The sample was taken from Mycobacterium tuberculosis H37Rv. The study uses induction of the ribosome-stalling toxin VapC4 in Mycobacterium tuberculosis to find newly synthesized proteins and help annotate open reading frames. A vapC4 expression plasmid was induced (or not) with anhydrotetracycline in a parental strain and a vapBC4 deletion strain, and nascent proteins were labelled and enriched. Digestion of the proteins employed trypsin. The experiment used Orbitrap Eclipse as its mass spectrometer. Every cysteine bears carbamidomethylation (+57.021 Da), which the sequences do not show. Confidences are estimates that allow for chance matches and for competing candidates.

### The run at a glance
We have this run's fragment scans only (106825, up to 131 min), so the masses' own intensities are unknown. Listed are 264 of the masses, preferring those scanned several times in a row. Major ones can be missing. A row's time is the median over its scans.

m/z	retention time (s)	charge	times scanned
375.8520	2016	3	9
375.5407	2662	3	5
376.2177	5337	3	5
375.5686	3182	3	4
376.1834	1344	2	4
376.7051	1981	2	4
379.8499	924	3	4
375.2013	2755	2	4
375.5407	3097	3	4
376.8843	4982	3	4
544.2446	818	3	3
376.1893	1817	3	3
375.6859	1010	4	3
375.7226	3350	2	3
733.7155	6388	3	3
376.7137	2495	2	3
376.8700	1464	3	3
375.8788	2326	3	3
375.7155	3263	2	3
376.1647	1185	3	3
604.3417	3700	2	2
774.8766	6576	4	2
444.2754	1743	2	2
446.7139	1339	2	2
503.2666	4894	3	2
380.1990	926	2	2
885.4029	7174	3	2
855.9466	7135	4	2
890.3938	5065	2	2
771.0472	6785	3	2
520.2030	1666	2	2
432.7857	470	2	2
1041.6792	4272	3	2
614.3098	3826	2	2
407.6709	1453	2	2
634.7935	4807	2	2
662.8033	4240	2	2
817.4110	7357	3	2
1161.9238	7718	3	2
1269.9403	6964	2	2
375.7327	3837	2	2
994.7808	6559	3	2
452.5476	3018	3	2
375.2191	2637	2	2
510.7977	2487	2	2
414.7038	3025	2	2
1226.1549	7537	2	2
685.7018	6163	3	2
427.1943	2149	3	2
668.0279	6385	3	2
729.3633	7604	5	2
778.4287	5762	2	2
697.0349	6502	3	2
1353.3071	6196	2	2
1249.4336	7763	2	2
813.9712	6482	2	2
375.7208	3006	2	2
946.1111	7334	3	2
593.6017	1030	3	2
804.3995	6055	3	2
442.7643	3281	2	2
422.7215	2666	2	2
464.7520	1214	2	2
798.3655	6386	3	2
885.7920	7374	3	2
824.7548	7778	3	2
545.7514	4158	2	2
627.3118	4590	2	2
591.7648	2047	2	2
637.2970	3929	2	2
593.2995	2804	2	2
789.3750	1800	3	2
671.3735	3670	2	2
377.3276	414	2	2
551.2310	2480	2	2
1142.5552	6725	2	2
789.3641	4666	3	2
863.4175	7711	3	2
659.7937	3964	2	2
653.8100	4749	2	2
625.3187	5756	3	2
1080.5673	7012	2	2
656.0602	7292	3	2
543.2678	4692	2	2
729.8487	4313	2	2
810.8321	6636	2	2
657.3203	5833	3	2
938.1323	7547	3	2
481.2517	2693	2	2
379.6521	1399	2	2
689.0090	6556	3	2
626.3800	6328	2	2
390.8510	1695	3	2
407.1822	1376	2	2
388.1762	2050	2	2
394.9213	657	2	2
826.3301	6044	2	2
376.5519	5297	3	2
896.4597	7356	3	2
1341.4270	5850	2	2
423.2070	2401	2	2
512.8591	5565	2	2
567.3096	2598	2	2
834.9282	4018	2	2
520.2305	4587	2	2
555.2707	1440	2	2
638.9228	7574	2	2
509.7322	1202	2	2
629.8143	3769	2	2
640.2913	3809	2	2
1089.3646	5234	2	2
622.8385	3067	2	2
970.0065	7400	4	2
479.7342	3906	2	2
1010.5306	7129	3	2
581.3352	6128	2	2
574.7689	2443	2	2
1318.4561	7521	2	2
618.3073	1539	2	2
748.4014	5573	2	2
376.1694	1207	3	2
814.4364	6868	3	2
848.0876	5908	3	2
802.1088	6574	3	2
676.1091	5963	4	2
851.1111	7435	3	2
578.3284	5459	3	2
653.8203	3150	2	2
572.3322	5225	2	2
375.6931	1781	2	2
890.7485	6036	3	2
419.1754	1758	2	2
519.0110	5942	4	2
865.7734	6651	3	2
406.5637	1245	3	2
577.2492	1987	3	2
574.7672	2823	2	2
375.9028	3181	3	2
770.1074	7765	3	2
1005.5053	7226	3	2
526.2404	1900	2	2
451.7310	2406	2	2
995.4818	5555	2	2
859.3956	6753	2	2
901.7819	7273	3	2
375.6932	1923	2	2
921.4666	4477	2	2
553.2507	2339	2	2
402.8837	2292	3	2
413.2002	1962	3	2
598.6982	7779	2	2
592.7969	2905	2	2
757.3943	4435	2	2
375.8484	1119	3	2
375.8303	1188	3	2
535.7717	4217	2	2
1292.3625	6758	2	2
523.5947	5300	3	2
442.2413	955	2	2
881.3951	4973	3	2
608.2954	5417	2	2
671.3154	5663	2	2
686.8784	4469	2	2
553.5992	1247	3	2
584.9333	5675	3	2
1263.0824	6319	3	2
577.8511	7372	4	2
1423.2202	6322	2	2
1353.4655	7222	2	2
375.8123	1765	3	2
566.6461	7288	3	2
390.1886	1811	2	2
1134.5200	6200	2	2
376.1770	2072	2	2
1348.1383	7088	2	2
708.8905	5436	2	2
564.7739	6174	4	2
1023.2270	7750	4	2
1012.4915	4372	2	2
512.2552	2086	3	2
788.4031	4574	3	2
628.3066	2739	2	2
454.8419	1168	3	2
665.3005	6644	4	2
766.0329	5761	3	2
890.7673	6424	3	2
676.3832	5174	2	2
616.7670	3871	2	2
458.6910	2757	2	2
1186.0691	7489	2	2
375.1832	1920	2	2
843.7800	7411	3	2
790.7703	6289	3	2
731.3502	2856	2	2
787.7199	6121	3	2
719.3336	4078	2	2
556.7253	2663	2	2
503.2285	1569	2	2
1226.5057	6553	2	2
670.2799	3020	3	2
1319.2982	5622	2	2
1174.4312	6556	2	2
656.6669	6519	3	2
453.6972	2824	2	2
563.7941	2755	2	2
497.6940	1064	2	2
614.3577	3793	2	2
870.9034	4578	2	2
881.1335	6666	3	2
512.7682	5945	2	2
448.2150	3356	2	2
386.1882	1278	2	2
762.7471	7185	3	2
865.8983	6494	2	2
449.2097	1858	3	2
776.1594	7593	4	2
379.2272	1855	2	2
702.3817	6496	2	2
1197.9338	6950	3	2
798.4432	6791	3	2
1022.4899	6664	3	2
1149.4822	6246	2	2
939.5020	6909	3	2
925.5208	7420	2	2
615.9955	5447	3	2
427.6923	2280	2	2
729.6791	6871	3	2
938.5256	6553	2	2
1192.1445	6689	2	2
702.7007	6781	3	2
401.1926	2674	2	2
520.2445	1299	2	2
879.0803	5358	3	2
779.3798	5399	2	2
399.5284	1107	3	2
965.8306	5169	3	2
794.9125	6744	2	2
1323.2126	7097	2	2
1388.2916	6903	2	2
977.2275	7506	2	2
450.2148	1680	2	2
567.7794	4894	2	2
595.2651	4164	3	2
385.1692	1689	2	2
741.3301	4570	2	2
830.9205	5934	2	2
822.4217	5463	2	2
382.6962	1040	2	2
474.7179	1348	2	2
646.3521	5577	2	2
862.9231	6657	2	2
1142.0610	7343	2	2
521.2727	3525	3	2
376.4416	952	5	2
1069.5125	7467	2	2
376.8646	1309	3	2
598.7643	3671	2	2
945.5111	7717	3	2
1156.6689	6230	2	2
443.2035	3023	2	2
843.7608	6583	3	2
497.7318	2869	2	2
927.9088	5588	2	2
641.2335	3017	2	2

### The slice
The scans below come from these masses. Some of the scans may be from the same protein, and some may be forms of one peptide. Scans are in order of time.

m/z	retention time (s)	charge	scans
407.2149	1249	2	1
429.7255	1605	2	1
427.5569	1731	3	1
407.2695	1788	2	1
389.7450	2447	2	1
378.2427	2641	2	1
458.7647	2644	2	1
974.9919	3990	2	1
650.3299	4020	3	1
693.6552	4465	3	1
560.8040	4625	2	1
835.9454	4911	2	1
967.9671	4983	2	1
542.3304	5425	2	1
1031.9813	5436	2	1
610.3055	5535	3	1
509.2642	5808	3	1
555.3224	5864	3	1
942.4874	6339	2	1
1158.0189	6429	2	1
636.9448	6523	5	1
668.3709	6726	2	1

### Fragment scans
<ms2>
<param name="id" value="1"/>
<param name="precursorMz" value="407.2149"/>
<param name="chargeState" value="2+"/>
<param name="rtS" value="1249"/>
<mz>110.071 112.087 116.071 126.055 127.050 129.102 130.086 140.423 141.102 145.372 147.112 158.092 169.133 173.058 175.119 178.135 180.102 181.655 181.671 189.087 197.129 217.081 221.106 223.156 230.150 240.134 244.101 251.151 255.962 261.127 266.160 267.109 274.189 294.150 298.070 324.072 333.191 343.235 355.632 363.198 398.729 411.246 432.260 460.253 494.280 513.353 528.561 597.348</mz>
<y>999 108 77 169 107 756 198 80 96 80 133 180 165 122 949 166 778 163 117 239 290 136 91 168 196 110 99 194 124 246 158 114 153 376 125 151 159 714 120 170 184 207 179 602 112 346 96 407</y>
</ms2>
Peak labels: 110.071 imm(H), 112.087 imm(R-NH3), 158.092 y1-NH3, 175.119 y1, 189.087 a2, 217.081 b2, 274.189 y2, 411.246 y3, 597.348 y5
Match: SESVHVR
Assignment confidence: probable

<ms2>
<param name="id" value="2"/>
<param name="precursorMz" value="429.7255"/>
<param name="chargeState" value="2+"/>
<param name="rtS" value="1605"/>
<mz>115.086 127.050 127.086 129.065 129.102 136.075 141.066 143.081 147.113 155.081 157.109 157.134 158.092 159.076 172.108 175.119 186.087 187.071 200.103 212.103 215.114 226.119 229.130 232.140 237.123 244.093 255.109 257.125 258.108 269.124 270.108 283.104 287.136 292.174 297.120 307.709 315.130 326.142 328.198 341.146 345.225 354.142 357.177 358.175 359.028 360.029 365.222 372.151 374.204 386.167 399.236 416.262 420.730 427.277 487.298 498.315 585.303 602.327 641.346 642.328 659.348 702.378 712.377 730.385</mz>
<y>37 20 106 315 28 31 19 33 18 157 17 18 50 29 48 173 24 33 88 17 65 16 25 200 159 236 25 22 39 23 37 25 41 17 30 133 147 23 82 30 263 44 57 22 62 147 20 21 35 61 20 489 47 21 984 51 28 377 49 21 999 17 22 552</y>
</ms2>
Peak labels: 115.086 int(AA-CO), 129.065 b2, 143.081 int(AA), 157.109 y1-H2O, 158.092 y1-NH3, 159.076 int(DA-CO), 172.108 a3, 175.119 y1, 187.071 int(DA), 200.103 b3, 215.114 y2-NH3, 229.130 a4, 232.140 y2, 244.093 int(AGD), 257.125 b4, 258.108 int(DAA), 315.130 int(AAGD), 328.198 y3-NH3, 345.225 y3, 354.142 b5-H2O, 372.151 b5, 399.236 y4-NH3, 416.262 y4, 487.298 y5, 585.303 y6-NH3, 602.327 y6, 659.348 y7, 712.377 y8-H2O, 730.385 y8
Match: GAAGDAAIGR
Assignment confidence: confident

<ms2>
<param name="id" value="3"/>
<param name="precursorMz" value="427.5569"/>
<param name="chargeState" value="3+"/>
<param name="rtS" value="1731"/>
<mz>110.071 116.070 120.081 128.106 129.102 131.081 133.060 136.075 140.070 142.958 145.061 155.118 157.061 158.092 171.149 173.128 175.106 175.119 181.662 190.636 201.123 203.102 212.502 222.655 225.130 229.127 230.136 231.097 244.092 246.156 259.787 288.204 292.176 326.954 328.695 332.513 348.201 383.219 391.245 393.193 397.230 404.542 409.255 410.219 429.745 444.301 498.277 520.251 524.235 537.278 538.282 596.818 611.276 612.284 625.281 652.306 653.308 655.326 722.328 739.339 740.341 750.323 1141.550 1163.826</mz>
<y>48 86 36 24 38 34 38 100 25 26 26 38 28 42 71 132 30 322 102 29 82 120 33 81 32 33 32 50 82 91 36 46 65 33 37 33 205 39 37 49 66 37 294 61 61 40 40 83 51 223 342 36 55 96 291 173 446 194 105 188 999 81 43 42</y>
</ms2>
Peak labels: 110.071 imm(H), 145.061 b2, 158.092 y1-NH3, 175.119 y1, 222.655 y3^2, 328.695 y5^2, 397.230 y6^2, 444.301 y3, 596.818 y10^2
Match: SGNEVHPDLRR with an M+1 precursor
Assignment confidence: likely

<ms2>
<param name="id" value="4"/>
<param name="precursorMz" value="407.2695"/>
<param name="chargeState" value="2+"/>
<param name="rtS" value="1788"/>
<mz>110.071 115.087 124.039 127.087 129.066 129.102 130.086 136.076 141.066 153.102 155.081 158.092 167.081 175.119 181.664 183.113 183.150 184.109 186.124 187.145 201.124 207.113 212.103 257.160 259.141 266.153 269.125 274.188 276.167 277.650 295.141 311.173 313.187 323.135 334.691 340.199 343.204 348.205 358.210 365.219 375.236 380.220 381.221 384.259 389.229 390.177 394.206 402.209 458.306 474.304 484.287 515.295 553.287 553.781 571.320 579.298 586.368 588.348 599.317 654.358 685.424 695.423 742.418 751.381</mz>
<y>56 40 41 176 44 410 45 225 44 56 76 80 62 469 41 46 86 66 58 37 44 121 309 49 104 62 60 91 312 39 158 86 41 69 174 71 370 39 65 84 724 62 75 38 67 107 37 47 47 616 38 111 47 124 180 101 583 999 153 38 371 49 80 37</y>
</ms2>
Peak labels: 158.092 y1-NH3, 175.119 y1, 257.160 y2-NH3, 274.188 y2, 458.306 y4, 586.368 y6
Match: KVGAAIVR
Assignment confidence: confident
Probable second peptide in the scan: AGPNVVTR, charge 2, m/z 407.23; its peaks: 129.066 b2, 276.167 y2, 375.236 y3, 474.304 y4, 588.348 y5, 742.418 y7

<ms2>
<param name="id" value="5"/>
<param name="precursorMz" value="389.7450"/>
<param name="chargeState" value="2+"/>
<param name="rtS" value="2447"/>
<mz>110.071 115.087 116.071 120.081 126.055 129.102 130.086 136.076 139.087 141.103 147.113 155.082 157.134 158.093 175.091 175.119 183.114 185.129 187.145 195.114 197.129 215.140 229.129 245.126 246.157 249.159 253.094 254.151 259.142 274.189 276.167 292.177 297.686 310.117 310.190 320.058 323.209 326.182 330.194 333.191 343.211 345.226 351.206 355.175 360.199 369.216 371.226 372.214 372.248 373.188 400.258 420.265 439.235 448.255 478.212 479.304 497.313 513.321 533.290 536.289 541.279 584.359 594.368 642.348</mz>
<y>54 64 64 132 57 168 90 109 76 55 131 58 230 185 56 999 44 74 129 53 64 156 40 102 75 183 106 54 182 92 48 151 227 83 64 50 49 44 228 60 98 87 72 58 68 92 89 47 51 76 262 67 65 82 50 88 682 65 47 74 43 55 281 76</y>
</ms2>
Peak labels: 129.102 y1-H2O, 130.086 y1-NH3, 147.113 y1, 157.134 a2, 185.129 b2, 249.159 y5^2, 254.151 int(PGV), 297.686 y6^2, 351.206 int(PPGV), 400.258 y4, 497.313 y5, 594.368 y6
Match: LAPPPGVK
Assignment confidence: confident

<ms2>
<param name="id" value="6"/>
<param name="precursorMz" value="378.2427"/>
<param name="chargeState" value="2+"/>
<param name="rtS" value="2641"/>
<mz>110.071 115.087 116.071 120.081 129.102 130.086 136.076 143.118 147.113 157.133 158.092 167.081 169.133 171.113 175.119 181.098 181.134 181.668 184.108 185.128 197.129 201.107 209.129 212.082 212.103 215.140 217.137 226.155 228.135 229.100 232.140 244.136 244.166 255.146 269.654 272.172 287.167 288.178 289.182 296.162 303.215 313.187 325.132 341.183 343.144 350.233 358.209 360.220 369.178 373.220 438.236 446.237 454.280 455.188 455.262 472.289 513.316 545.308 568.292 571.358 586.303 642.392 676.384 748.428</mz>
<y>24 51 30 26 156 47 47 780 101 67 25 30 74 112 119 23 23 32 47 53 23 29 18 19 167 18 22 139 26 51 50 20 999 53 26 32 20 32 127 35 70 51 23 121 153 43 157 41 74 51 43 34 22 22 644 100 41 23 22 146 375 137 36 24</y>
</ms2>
Peak labels: 157.133 a2, 158.092 y1-NH3, 175.119 y1, 185.128 b2, 228.135 y4-NH3^2, 255.146 y2-NH3, 272.172 y2, 313.187 y6-NH3^2, 373.220 y3, 454.280 y4-H2O, 455.262 y4-NH3, 472.289 y4, 571.358 y5, 642.392 y6
Match: IAVVTPR
Assignment confidence: confident

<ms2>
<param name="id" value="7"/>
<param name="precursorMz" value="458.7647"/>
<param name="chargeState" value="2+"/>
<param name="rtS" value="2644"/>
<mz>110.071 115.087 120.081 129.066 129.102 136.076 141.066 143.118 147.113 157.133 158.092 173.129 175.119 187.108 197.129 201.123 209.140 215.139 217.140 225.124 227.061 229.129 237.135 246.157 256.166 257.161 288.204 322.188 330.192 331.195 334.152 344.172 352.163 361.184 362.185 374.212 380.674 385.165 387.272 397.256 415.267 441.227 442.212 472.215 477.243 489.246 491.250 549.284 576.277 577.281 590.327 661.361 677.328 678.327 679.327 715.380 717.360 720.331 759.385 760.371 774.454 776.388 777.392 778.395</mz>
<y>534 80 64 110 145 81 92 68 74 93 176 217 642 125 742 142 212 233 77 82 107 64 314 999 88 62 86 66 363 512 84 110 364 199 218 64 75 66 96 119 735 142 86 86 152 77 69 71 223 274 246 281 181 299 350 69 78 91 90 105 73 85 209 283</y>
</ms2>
Peak labels: 115.087 a2, 256.166 b3, 477.243 y4, 590.327 y5, 661.361 y6, 774.454 y7
Match: AALALSNRT
Assignment confidence: probable
Probable second peptide in the scan: ELDVHVTSQDAR, charge 3, m/z 457.23; its peaks: 175.119 y1, 246.157 y2, 361.184 y3, 489.246 y4, 576.277 y5, 776.388 y7

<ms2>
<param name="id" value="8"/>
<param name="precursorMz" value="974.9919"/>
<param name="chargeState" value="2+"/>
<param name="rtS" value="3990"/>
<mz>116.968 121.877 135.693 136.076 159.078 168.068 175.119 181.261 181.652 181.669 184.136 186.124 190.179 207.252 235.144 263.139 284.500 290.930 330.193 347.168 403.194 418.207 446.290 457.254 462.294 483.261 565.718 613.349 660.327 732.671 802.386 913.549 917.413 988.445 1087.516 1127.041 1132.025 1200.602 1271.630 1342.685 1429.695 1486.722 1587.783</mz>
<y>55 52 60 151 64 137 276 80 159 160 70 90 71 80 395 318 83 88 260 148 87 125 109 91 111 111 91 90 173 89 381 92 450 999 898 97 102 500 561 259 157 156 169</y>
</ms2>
Peak labels: 136.076 imm(Y), 159.078 int(TG), 175.119 y1, 235.144 a2, 263.139 b2, 347.168 y3, 418.207 y4, 660.327 b7-H2O, 802.386 y7, 917.413 y8, 988.445 y9, 1087.516 y10, 1200.602 y11, 1271.630 y12, 1342.685 y13, 1429.695 y14, 1486.722 y15, 1587.783 y16
Match: VYVTGSAALVADQQQAGDR
Assignment confidence: confident

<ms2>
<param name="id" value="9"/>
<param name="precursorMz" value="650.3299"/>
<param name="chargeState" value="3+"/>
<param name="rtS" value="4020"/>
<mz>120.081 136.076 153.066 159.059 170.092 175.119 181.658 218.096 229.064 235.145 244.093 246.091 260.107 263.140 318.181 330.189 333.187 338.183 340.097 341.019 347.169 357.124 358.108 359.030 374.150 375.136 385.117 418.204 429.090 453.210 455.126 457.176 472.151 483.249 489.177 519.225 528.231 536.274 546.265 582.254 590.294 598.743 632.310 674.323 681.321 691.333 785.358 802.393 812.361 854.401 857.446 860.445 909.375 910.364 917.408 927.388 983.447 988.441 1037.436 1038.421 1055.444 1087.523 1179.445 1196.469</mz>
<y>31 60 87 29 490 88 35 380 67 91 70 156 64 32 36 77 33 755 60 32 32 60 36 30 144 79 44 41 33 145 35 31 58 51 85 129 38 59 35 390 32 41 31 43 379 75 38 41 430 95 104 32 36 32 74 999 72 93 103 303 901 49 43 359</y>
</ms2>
Same neutral mass as scan 8, in a different charge state and at about the same time. The peaks in common include that scan's b2, y1, y3, y4, y8, y9 and y10.
Peak labels: 136.076 imm(Y), 175.119 y1, 235.145 a2, 263.140 b2, 347.169 y3, 418.204 y4, 546.265 y5, 674.323 y6, 785.358 y7-NH3, 917.408 y8, 988.441 y9, 1087.523 y10
Match: VYVTGSAALVADQQQAGDR
Assignment confidence: probable
Probable second peptide in the scan: NMQDMVEDYR, charge 2, m/z 650.77; its peaks: 246.091 b2, 338.183 y2, 374.150 b3, 453.210 y3, 489.177 b4, 582.254 y4, 681.321 y5, 812.361 y6, 927.388 y7, 1055.444 y8

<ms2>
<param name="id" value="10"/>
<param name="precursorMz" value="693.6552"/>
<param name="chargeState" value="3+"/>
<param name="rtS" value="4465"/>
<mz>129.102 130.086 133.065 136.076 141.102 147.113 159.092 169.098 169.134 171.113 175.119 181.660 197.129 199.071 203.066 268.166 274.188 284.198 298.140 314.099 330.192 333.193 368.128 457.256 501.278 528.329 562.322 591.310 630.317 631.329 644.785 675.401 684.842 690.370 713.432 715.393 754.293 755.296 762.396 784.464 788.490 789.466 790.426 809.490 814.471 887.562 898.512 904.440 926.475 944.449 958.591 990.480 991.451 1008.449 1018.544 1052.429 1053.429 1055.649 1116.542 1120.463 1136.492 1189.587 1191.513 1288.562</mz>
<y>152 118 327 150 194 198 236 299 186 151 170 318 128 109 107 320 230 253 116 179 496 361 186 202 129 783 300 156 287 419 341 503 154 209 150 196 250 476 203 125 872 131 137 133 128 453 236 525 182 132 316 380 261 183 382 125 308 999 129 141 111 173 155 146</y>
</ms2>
Peak labels: 175.119 y1, 944.449 y8-CH4SO, 1008.449 y8, 1136.492 y9
Match: MLEQVNDIQSNIDQM[+15.9949]ER
Assignment confidence: possible
Probable second peptide in the scan: DSEPAVILTTAAAK, charge 2, m/z 693.88; its peaks: 147.113 y1, 203.066 b2, 562.322 y6, 675.401 y7, 788.490 y8, 887.562 y9, 958.591 y10, 1055.649 y11

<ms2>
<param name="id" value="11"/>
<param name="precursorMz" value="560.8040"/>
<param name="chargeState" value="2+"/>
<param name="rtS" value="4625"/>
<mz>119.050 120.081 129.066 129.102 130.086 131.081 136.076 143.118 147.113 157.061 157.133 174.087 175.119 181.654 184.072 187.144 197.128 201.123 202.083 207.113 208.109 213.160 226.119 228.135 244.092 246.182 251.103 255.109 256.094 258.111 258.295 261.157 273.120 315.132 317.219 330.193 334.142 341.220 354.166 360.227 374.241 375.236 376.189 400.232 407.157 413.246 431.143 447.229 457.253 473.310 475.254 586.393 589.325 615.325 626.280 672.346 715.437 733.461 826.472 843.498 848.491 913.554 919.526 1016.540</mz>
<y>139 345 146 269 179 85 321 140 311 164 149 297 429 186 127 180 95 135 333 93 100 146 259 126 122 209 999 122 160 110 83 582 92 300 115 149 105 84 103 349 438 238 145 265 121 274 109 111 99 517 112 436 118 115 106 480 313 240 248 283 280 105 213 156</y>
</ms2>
Peak labels: 120.081 imm(F), 129.102 y1-H2O, 130.086 y1-NH3, 147.113 y1, 174.087 a2, 184.072 b2-H2O, 202.083 b2, 255.109 b3-H2O, 256.094 b3-NH3, 261.157 y2, 273.120 b3, 334.142 int(ADF), 360.227 int(FLV), 374.241 y3, 376.189 int(DFL), 473.310 y4, 475.254 int(DFLV), 586.393 y5, 733.461 y6, 848.491 y7, 919.526 y8
Match: NSADFLVINK
Assignment confidence: confident

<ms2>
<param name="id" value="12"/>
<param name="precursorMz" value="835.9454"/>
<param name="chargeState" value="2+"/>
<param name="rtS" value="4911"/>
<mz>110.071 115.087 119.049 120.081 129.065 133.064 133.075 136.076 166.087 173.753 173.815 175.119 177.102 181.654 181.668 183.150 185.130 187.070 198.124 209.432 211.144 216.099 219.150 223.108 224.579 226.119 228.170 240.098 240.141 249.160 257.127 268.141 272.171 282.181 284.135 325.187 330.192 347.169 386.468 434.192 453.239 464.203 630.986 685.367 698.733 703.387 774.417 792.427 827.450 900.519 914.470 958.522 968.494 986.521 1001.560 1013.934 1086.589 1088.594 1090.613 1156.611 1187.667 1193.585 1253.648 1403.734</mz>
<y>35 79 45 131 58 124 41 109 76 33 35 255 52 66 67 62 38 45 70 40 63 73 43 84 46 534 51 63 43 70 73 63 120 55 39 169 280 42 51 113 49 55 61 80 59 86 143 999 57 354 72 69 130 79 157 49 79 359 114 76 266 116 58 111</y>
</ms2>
Peak labels: 175.119 y1, 240.141 a2, 268.141 b2, 685.367 y7, 703.387 b6, 958.522 a8, 968.494 y9, 986.521 b8, 1403.734 y13
Match: [-17.0265]-QRPIPQPWPSPASAR
Assignment confidence: probable

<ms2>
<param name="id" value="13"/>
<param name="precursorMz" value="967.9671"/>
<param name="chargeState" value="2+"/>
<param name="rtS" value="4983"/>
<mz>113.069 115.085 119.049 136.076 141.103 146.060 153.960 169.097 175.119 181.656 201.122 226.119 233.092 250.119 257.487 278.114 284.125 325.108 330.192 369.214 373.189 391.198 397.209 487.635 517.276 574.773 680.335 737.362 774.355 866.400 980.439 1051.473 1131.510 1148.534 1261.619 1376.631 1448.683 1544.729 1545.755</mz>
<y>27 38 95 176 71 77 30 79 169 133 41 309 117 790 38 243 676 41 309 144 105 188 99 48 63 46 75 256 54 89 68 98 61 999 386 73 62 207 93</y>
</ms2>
Peak labels: 136.076 imm(Y), 141.103 int(PA-CO), 169.097 int(PA), 175.119 y1, 250.119 a2, 278.114 b2, 284.125 int(PAD), 373.189 b3-H2O, 391.198 b3, 397.209 int(LPAD), 517.276 y5, 574.773 y11^2, 680.335 y6, 737.362 y7, 866.400 y8, 980.439 y9, 1051.473 y10, 1131.510 y11-NH3, 1148.534 y11, 1261.619 y12, 1376.631 y13, 1544.729 y15
Match: NYLPADLPANEGYAAAER
Assignment confidence: confident

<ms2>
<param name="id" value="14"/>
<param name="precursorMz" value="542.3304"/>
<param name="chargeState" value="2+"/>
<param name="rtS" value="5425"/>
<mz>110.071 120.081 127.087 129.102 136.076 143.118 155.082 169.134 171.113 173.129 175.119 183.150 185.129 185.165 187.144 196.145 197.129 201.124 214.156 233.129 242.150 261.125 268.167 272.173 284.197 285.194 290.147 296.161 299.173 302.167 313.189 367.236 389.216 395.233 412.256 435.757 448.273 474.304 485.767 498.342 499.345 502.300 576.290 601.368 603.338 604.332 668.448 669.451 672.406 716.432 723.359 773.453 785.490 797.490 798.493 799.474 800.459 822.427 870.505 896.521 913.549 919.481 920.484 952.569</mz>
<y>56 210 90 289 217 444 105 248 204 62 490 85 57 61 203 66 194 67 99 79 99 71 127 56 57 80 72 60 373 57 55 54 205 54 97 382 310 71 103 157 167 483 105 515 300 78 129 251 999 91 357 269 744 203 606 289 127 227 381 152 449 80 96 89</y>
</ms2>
Peak labels: 143.118 a2, 171.113 b2, 175.119 y1, 185.129 int(LA), 214.156 int(QL-CO), 242.150 int(QL), 284.197 int(LAV), 290.147 y2, 299.173 b3, 313.189 int(QLA), 389.216 y3, 395.233 b4-NH3, 412.256 b4, 448.273 y8-H2O^2, 502.300 y4, 601.368 y5, 672.406 y6, 785.490 y7, 896.521 y8-NH3, 913.549 y8
Match: AVQLAVLVDR
Assignment confidence: confident
Probable second peptide in the scan: TLPGIEVLSR, charge 2, m/z 542.82; its peaks: 474.304 y4, 716.432 y6, 773.453 y7, 870.505 y8

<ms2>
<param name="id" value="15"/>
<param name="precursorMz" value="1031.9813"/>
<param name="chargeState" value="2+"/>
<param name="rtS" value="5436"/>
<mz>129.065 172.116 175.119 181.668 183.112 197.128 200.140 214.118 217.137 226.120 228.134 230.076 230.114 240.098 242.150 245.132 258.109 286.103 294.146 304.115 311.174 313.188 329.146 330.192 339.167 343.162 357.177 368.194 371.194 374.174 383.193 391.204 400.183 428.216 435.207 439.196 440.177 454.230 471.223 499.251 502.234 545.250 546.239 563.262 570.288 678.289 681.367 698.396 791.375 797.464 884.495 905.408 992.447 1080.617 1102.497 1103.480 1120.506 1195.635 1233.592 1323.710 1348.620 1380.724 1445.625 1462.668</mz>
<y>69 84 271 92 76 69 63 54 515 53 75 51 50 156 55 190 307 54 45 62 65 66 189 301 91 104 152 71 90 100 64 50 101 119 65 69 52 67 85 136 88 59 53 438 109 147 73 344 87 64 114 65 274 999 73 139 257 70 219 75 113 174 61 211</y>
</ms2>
Peak labels: 175.119 y1, 217.137 a2, 245.132 b2, 329.146 int(VND), 339.167 int(EQV-H2O), 343.162 int(NDI), 357.177 int(EQV), 371.194 int(LEQ), 374.174 b3, 435.207 y3, 471.223 int(EQVN), 502.234 b4, 545.250 y4-H2O, 546.239 y4-NH3, 563.262 y4, 678.289 y5, 791.375 y6, 905.408 y7, 992.447 y8, 1102.497 y9-H2O, 1103.480 y9-NH3, 1120.506 y9, 1233.592 y10, 1348.620 y11, 1445.625 y12-NH3, 1462.668 y12
Match: MLEQVNDIQSNIDQMER
Assignment confidence: confident

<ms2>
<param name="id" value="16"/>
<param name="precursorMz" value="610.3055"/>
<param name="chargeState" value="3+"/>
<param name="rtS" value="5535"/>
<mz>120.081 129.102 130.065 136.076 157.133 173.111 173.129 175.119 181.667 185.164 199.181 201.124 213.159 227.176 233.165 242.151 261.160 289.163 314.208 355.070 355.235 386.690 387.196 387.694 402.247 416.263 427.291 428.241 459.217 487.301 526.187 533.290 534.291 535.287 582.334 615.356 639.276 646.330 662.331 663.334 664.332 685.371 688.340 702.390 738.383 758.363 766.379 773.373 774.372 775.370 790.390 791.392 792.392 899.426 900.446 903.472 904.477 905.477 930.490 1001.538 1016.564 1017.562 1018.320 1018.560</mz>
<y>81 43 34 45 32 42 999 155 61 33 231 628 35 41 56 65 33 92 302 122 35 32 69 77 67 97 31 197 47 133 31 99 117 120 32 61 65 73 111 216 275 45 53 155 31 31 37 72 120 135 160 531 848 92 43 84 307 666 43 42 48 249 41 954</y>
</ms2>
Peak labels: 120.081 imm(F), 175.119 y1, 233.165 a2, 261.160 b2, 416.263 y4, 487.301 y5, 615.356 y6, 685.371 y7-NH3, 702.390 y7, 899.426 b8, 930.490 y9
Match: FIISHEGDPMSQAGIAR
Assignment confidence: confident
Probable second peptide in the scan: TVLIQEMINR, charge 2, m/z 608.84; its peaks: 201.124 b2, 289.163 y2, 314.208 b3, 402.247 y3, 427.291 b4, 533.290 y4, 662.331 y5, 790.390 y6, 903.472 y7, 1016.564 y8

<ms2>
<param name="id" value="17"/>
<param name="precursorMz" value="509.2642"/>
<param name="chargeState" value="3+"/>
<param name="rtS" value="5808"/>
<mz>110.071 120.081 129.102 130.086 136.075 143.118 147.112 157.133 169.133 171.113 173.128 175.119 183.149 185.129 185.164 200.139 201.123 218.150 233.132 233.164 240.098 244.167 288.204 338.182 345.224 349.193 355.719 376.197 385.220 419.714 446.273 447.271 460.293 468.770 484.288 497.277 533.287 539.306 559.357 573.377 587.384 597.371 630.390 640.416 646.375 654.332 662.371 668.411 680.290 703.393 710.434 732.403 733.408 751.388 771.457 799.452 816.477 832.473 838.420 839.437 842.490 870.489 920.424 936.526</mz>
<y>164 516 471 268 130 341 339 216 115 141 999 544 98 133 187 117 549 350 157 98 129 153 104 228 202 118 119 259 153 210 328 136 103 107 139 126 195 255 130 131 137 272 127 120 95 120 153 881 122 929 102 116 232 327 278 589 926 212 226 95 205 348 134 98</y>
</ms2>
Peak labels: 110.071 imm(H), 120.081 imm(F), 143.118 a2, 171.113 b2, 175.119 y1, 233.132 y4-NH3^2, 345.224 y3, 376.197 y7^2, 419.714 y8^2, 539.306 y5, 654.332 y6, 751.388 y7, 838.420 y8
Match: GLEQFLSPDGHAVR
Assignment confidence: confident
Probable second peptide in the scan: RLDVLAMAK, charge 2, m/z 508.80; its peaks: 147.112 y1, 218.150 y2, 349.193 y3, 385.220 b3, 484.288 b4, 597.371 b5, 668.411 b6, 799.452 b7, 870.489 b8

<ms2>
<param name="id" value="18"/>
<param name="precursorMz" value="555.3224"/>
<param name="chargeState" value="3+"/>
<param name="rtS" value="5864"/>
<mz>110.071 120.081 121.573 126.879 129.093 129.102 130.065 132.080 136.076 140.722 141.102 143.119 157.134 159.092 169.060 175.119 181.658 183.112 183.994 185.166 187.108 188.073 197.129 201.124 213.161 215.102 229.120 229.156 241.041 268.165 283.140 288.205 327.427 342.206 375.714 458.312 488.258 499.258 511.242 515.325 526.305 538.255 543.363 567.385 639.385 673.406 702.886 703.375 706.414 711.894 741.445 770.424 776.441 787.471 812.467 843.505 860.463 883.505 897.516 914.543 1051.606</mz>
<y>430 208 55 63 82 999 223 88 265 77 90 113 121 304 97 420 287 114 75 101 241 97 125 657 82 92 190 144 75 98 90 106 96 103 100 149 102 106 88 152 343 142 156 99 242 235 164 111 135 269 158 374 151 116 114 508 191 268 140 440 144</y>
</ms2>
Peak labels: 110.071 imm(H), 175.119 y1, 288.205 y2, 375.714 b6^2, 458.312 y4, 526.305 y10^2, 673.406 y6, 702.886 y13-H2O^2, 703.375 y13-NH3^2, 711.894 y13^2, 843.505 y8, 860.463 b8-H2O, 897.516 y9-NH3, 914.543 y9, 1051.606 y10
Match: LKEEIHAGINTGIIR
Assignment confidence: confident

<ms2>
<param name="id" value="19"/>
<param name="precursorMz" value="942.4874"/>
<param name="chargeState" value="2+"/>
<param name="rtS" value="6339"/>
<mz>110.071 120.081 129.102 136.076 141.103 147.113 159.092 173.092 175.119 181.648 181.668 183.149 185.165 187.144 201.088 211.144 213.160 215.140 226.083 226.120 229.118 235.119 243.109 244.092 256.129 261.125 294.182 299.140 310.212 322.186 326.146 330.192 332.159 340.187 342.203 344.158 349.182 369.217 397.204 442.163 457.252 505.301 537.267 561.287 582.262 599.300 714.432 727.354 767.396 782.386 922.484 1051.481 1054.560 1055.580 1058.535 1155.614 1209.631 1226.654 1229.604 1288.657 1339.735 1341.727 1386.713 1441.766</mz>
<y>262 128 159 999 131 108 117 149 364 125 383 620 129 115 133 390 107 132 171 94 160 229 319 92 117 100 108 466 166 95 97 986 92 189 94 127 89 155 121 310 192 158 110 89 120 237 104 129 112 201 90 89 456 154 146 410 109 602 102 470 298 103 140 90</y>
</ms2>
Peak labels: 120.081 imm(F), 136.076 imm(Y), 173.092 a2, 175.119 y1, 201.088 b2, 322.186 y2, 326.146 int(NQT-H2O), 344.158 int(NQT), 582.262 y4-NH3, 599.300 y4, 727.354 y5, 1054.560 y8, 1155.614 y9, 1209.631 y10-NH3, 1226.654 y10, 1339.735 y11
Match: AENQTLATITLQNYFR with an M+1 precursor
Assignment confidence: probable
Probable second peptide in the scan: YYDAPIVSSDIVTDPHSSIFDSGLTK, charge 3, m/z 943.13; its peaks: 147.113 y1, 442.163 b3, 505.301 y5, 767.396 y7, 1288.657 y12

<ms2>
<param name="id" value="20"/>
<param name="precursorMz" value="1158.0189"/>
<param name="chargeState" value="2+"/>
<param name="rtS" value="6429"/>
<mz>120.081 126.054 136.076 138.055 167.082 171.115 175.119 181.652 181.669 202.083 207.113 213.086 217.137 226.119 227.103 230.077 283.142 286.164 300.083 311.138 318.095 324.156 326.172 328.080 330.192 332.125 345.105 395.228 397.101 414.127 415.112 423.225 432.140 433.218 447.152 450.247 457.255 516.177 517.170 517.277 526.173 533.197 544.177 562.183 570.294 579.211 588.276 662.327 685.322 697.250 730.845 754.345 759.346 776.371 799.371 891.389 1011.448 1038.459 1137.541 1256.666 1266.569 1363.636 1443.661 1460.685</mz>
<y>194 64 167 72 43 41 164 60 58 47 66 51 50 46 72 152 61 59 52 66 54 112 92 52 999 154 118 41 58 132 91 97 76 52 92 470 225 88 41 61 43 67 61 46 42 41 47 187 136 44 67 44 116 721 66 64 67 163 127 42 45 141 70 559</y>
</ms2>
Peak labels: 120.081 imm(F), 136.076 imm(Y), 175.119 y1, 202.083 a2, 213.086 int(PD), 227.103 int(PE), 230.077 b2, 300.083 int(DDS-H2O), 311.138 int(FY), 318.095 int(DDS), 324.156 int(PPE), 326.172 int(PEV), 328.080 b3-NH3, 345.105 b3, 414.127 b4-H2O, 415.112 b4-NH3, 423.225 int(PPEV), 432.140 b4, 433.218 y3-NH3, 450.247 y3, 562.183 b5-NH3, 570.294 int(PPEVF), 579.211 b5, 662.327 y5, 685.322 int(PPEVFD), 730.845 y12^2, 759.346 y6-NH3, 776.371 y6, 891.389 y7, 1038.459 y8, 1137.541 y9, 1266.569 y10, 1363.636 y11, 1443.661 y12-NH3, 1460.685 y12
Match: NDDSFYLPPEVFDNPDFQR
Assignment confidence: confident

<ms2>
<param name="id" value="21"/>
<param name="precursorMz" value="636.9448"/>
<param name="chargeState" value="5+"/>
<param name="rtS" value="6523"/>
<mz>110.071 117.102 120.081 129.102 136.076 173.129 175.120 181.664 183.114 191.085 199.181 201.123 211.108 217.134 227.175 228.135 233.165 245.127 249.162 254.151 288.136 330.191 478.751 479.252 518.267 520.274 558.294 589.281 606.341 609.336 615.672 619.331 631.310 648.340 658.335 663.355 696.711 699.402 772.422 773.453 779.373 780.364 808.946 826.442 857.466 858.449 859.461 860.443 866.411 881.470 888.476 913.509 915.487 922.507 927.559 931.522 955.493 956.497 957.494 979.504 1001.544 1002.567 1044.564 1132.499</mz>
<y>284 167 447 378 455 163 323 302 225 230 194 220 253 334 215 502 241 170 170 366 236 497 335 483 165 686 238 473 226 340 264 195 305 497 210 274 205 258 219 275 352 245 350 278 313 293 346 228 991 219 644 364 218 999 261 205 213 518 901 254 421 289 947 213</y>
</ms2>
Peak labels: 110.071 imm(H), 120.081 imm(F), 129.102 y1-H2O, 211.108 b2-NH3, 228.135 b2, 520.274 y5, 631.310 y6-NH3, 648.340 y6, 696.711 b19^3, 779.373 y7, 857.466 b16-NH3^2, 866.411 y8, 881.470 b8, 913.509 b17-H2O^2, 922.507 b17^2, 979.504 y9, 1044.564 b19^2
Match: VQAITRPDGKPIEHTSIPFLISMQGTSQK with an M+1 precursor
Assignment confidence: probable

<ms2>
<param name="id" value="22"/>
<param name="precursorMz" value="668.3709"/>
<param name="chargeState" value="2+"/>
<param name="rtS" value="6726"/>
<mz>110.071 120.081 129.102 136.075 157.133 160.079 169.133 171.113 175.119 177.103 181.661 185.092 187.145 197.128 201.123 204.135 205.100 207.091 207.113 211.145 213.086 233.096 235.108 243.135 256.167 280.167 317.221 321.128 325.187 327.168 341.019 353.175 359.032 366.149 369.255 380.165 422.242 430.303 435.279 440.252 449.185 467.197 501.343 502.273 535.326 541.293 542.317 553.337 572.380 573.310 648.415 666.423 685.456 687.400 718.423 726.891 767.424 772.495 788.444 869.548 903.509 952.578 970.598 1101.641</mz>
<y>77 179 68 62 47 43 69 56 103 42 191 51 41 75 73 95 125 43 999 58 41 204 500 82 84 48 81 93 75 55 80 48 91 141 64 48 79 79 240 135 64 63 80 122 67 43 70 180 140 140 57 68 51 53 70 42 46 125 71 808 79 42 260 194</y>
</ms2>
Peak labels: 120.081 imm(F), 129.102 y1-H2O, 171.113 int(LG), 185.092 int(PS), 201.123 int(SI), 204.135 y2, 205.100 int(MT-CO), 207.113 a2, 233.096 int(MT), 235.108 b2, 256.167 int(IAA), 317.221 y3, 366.149 b3, 380.165 int(FMT), 430.303 y4, 435.279 y9^2, 440.252 int(PSIAA), 449.185 b4-H2O, 467.197 b4, 501.343 y5, 542.317 y11-H2O^2, 553.337 int(PSIAAL), 572.380 y6, 685.456 y7, 772.495 y8, 869.548 y9, 952.578 y10-H2O, 970.598 y10, 1101.641 y11
Match: SFMTPSIAALLGK
Assignment confidence: confident

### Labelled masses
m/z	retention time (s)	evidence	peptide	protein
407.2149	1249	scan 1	SESVHVR	pyrR
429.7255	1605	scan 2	GAAGDAAIGR	pyrR
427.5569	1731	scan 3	SGNEVHPDLRR with an M+1 precursor (uncertain)	lipW, if the peptide is right
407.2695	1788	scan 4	KVGAAIVR	mmpL5
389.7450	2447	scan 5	LAPPPGVK	mmpL5
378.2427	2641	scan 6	IAVVTPR	lipW
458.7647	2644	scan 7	AALALSNRT	lipW
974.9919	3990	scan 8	VYVTGSAALVADQQQAGDR	mmpL5
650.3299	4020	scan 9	VYVTGSAALVADQQQAGDR	mmpL5
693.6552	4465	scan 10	MLEQVNDIQSNIDQM[+15.9949]ER (uncertain)	mmpL5, if the peptide is right
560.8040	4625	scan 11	NSADFLVINK	mmpL5
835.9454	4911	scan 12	[-17.0265]-QRPIPQPWPSPASAR	mmpL5
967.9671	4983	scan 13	NYLPADLPANEGYAAAER	mmpL5
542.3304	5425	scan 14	AVQLAVLVDR	pyrR
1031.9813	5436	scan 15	MLEQVNDIQSNIDQMER	mmpL5
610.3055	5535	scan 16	FIISHEGDPMSQAGIAR	mmpL5
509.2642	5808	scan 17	GLEQFLSPDGHAVR	mmpL5
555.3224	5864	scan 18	LKEEIHAGINTGIIR	mmpL5
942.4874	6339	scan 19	AENQTLATITLQNYFR with an M+1 precursor	secA1
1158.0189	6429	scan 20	NDDSFYLPPEVFDNPDFQR	mmpL5
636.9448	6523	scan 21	VQAITRPDGKPIEHTSIPFLISMQGTSQK with an M+1 precursor	mmpL5
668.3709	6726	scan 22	SFMTPSIAALLGK	mmpL5

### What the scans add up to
- Scans 1, 2 and 14: 3 peptides of Bifunctional protein PyrR (pyrR, P9WHK3). These scans cover residues 2-11, 143-152 and 173-179 of its 193 residues.
- Scans 4, 5, 8, 9, 11, 12, 13, 15, 16, 17, 18, 20, 21 and 22: 13 peptides of Siderophore exporter MmpL5 (mmpL5, P9WJV1). These scans cover residues 176-202, 381-388, 419-436, 458-467, 481-509, 522-538, 685-734, 858-872, 923-935 and 945-959 of its 964 residues. Scan 10 may belong here too.
- Scans 6 and 7: 2 peptides of Possible esterase LipW (lipW, P96399). These scans cover residues 13-19 and 294-302 of its 302 residues. Scan 3 may belong here too.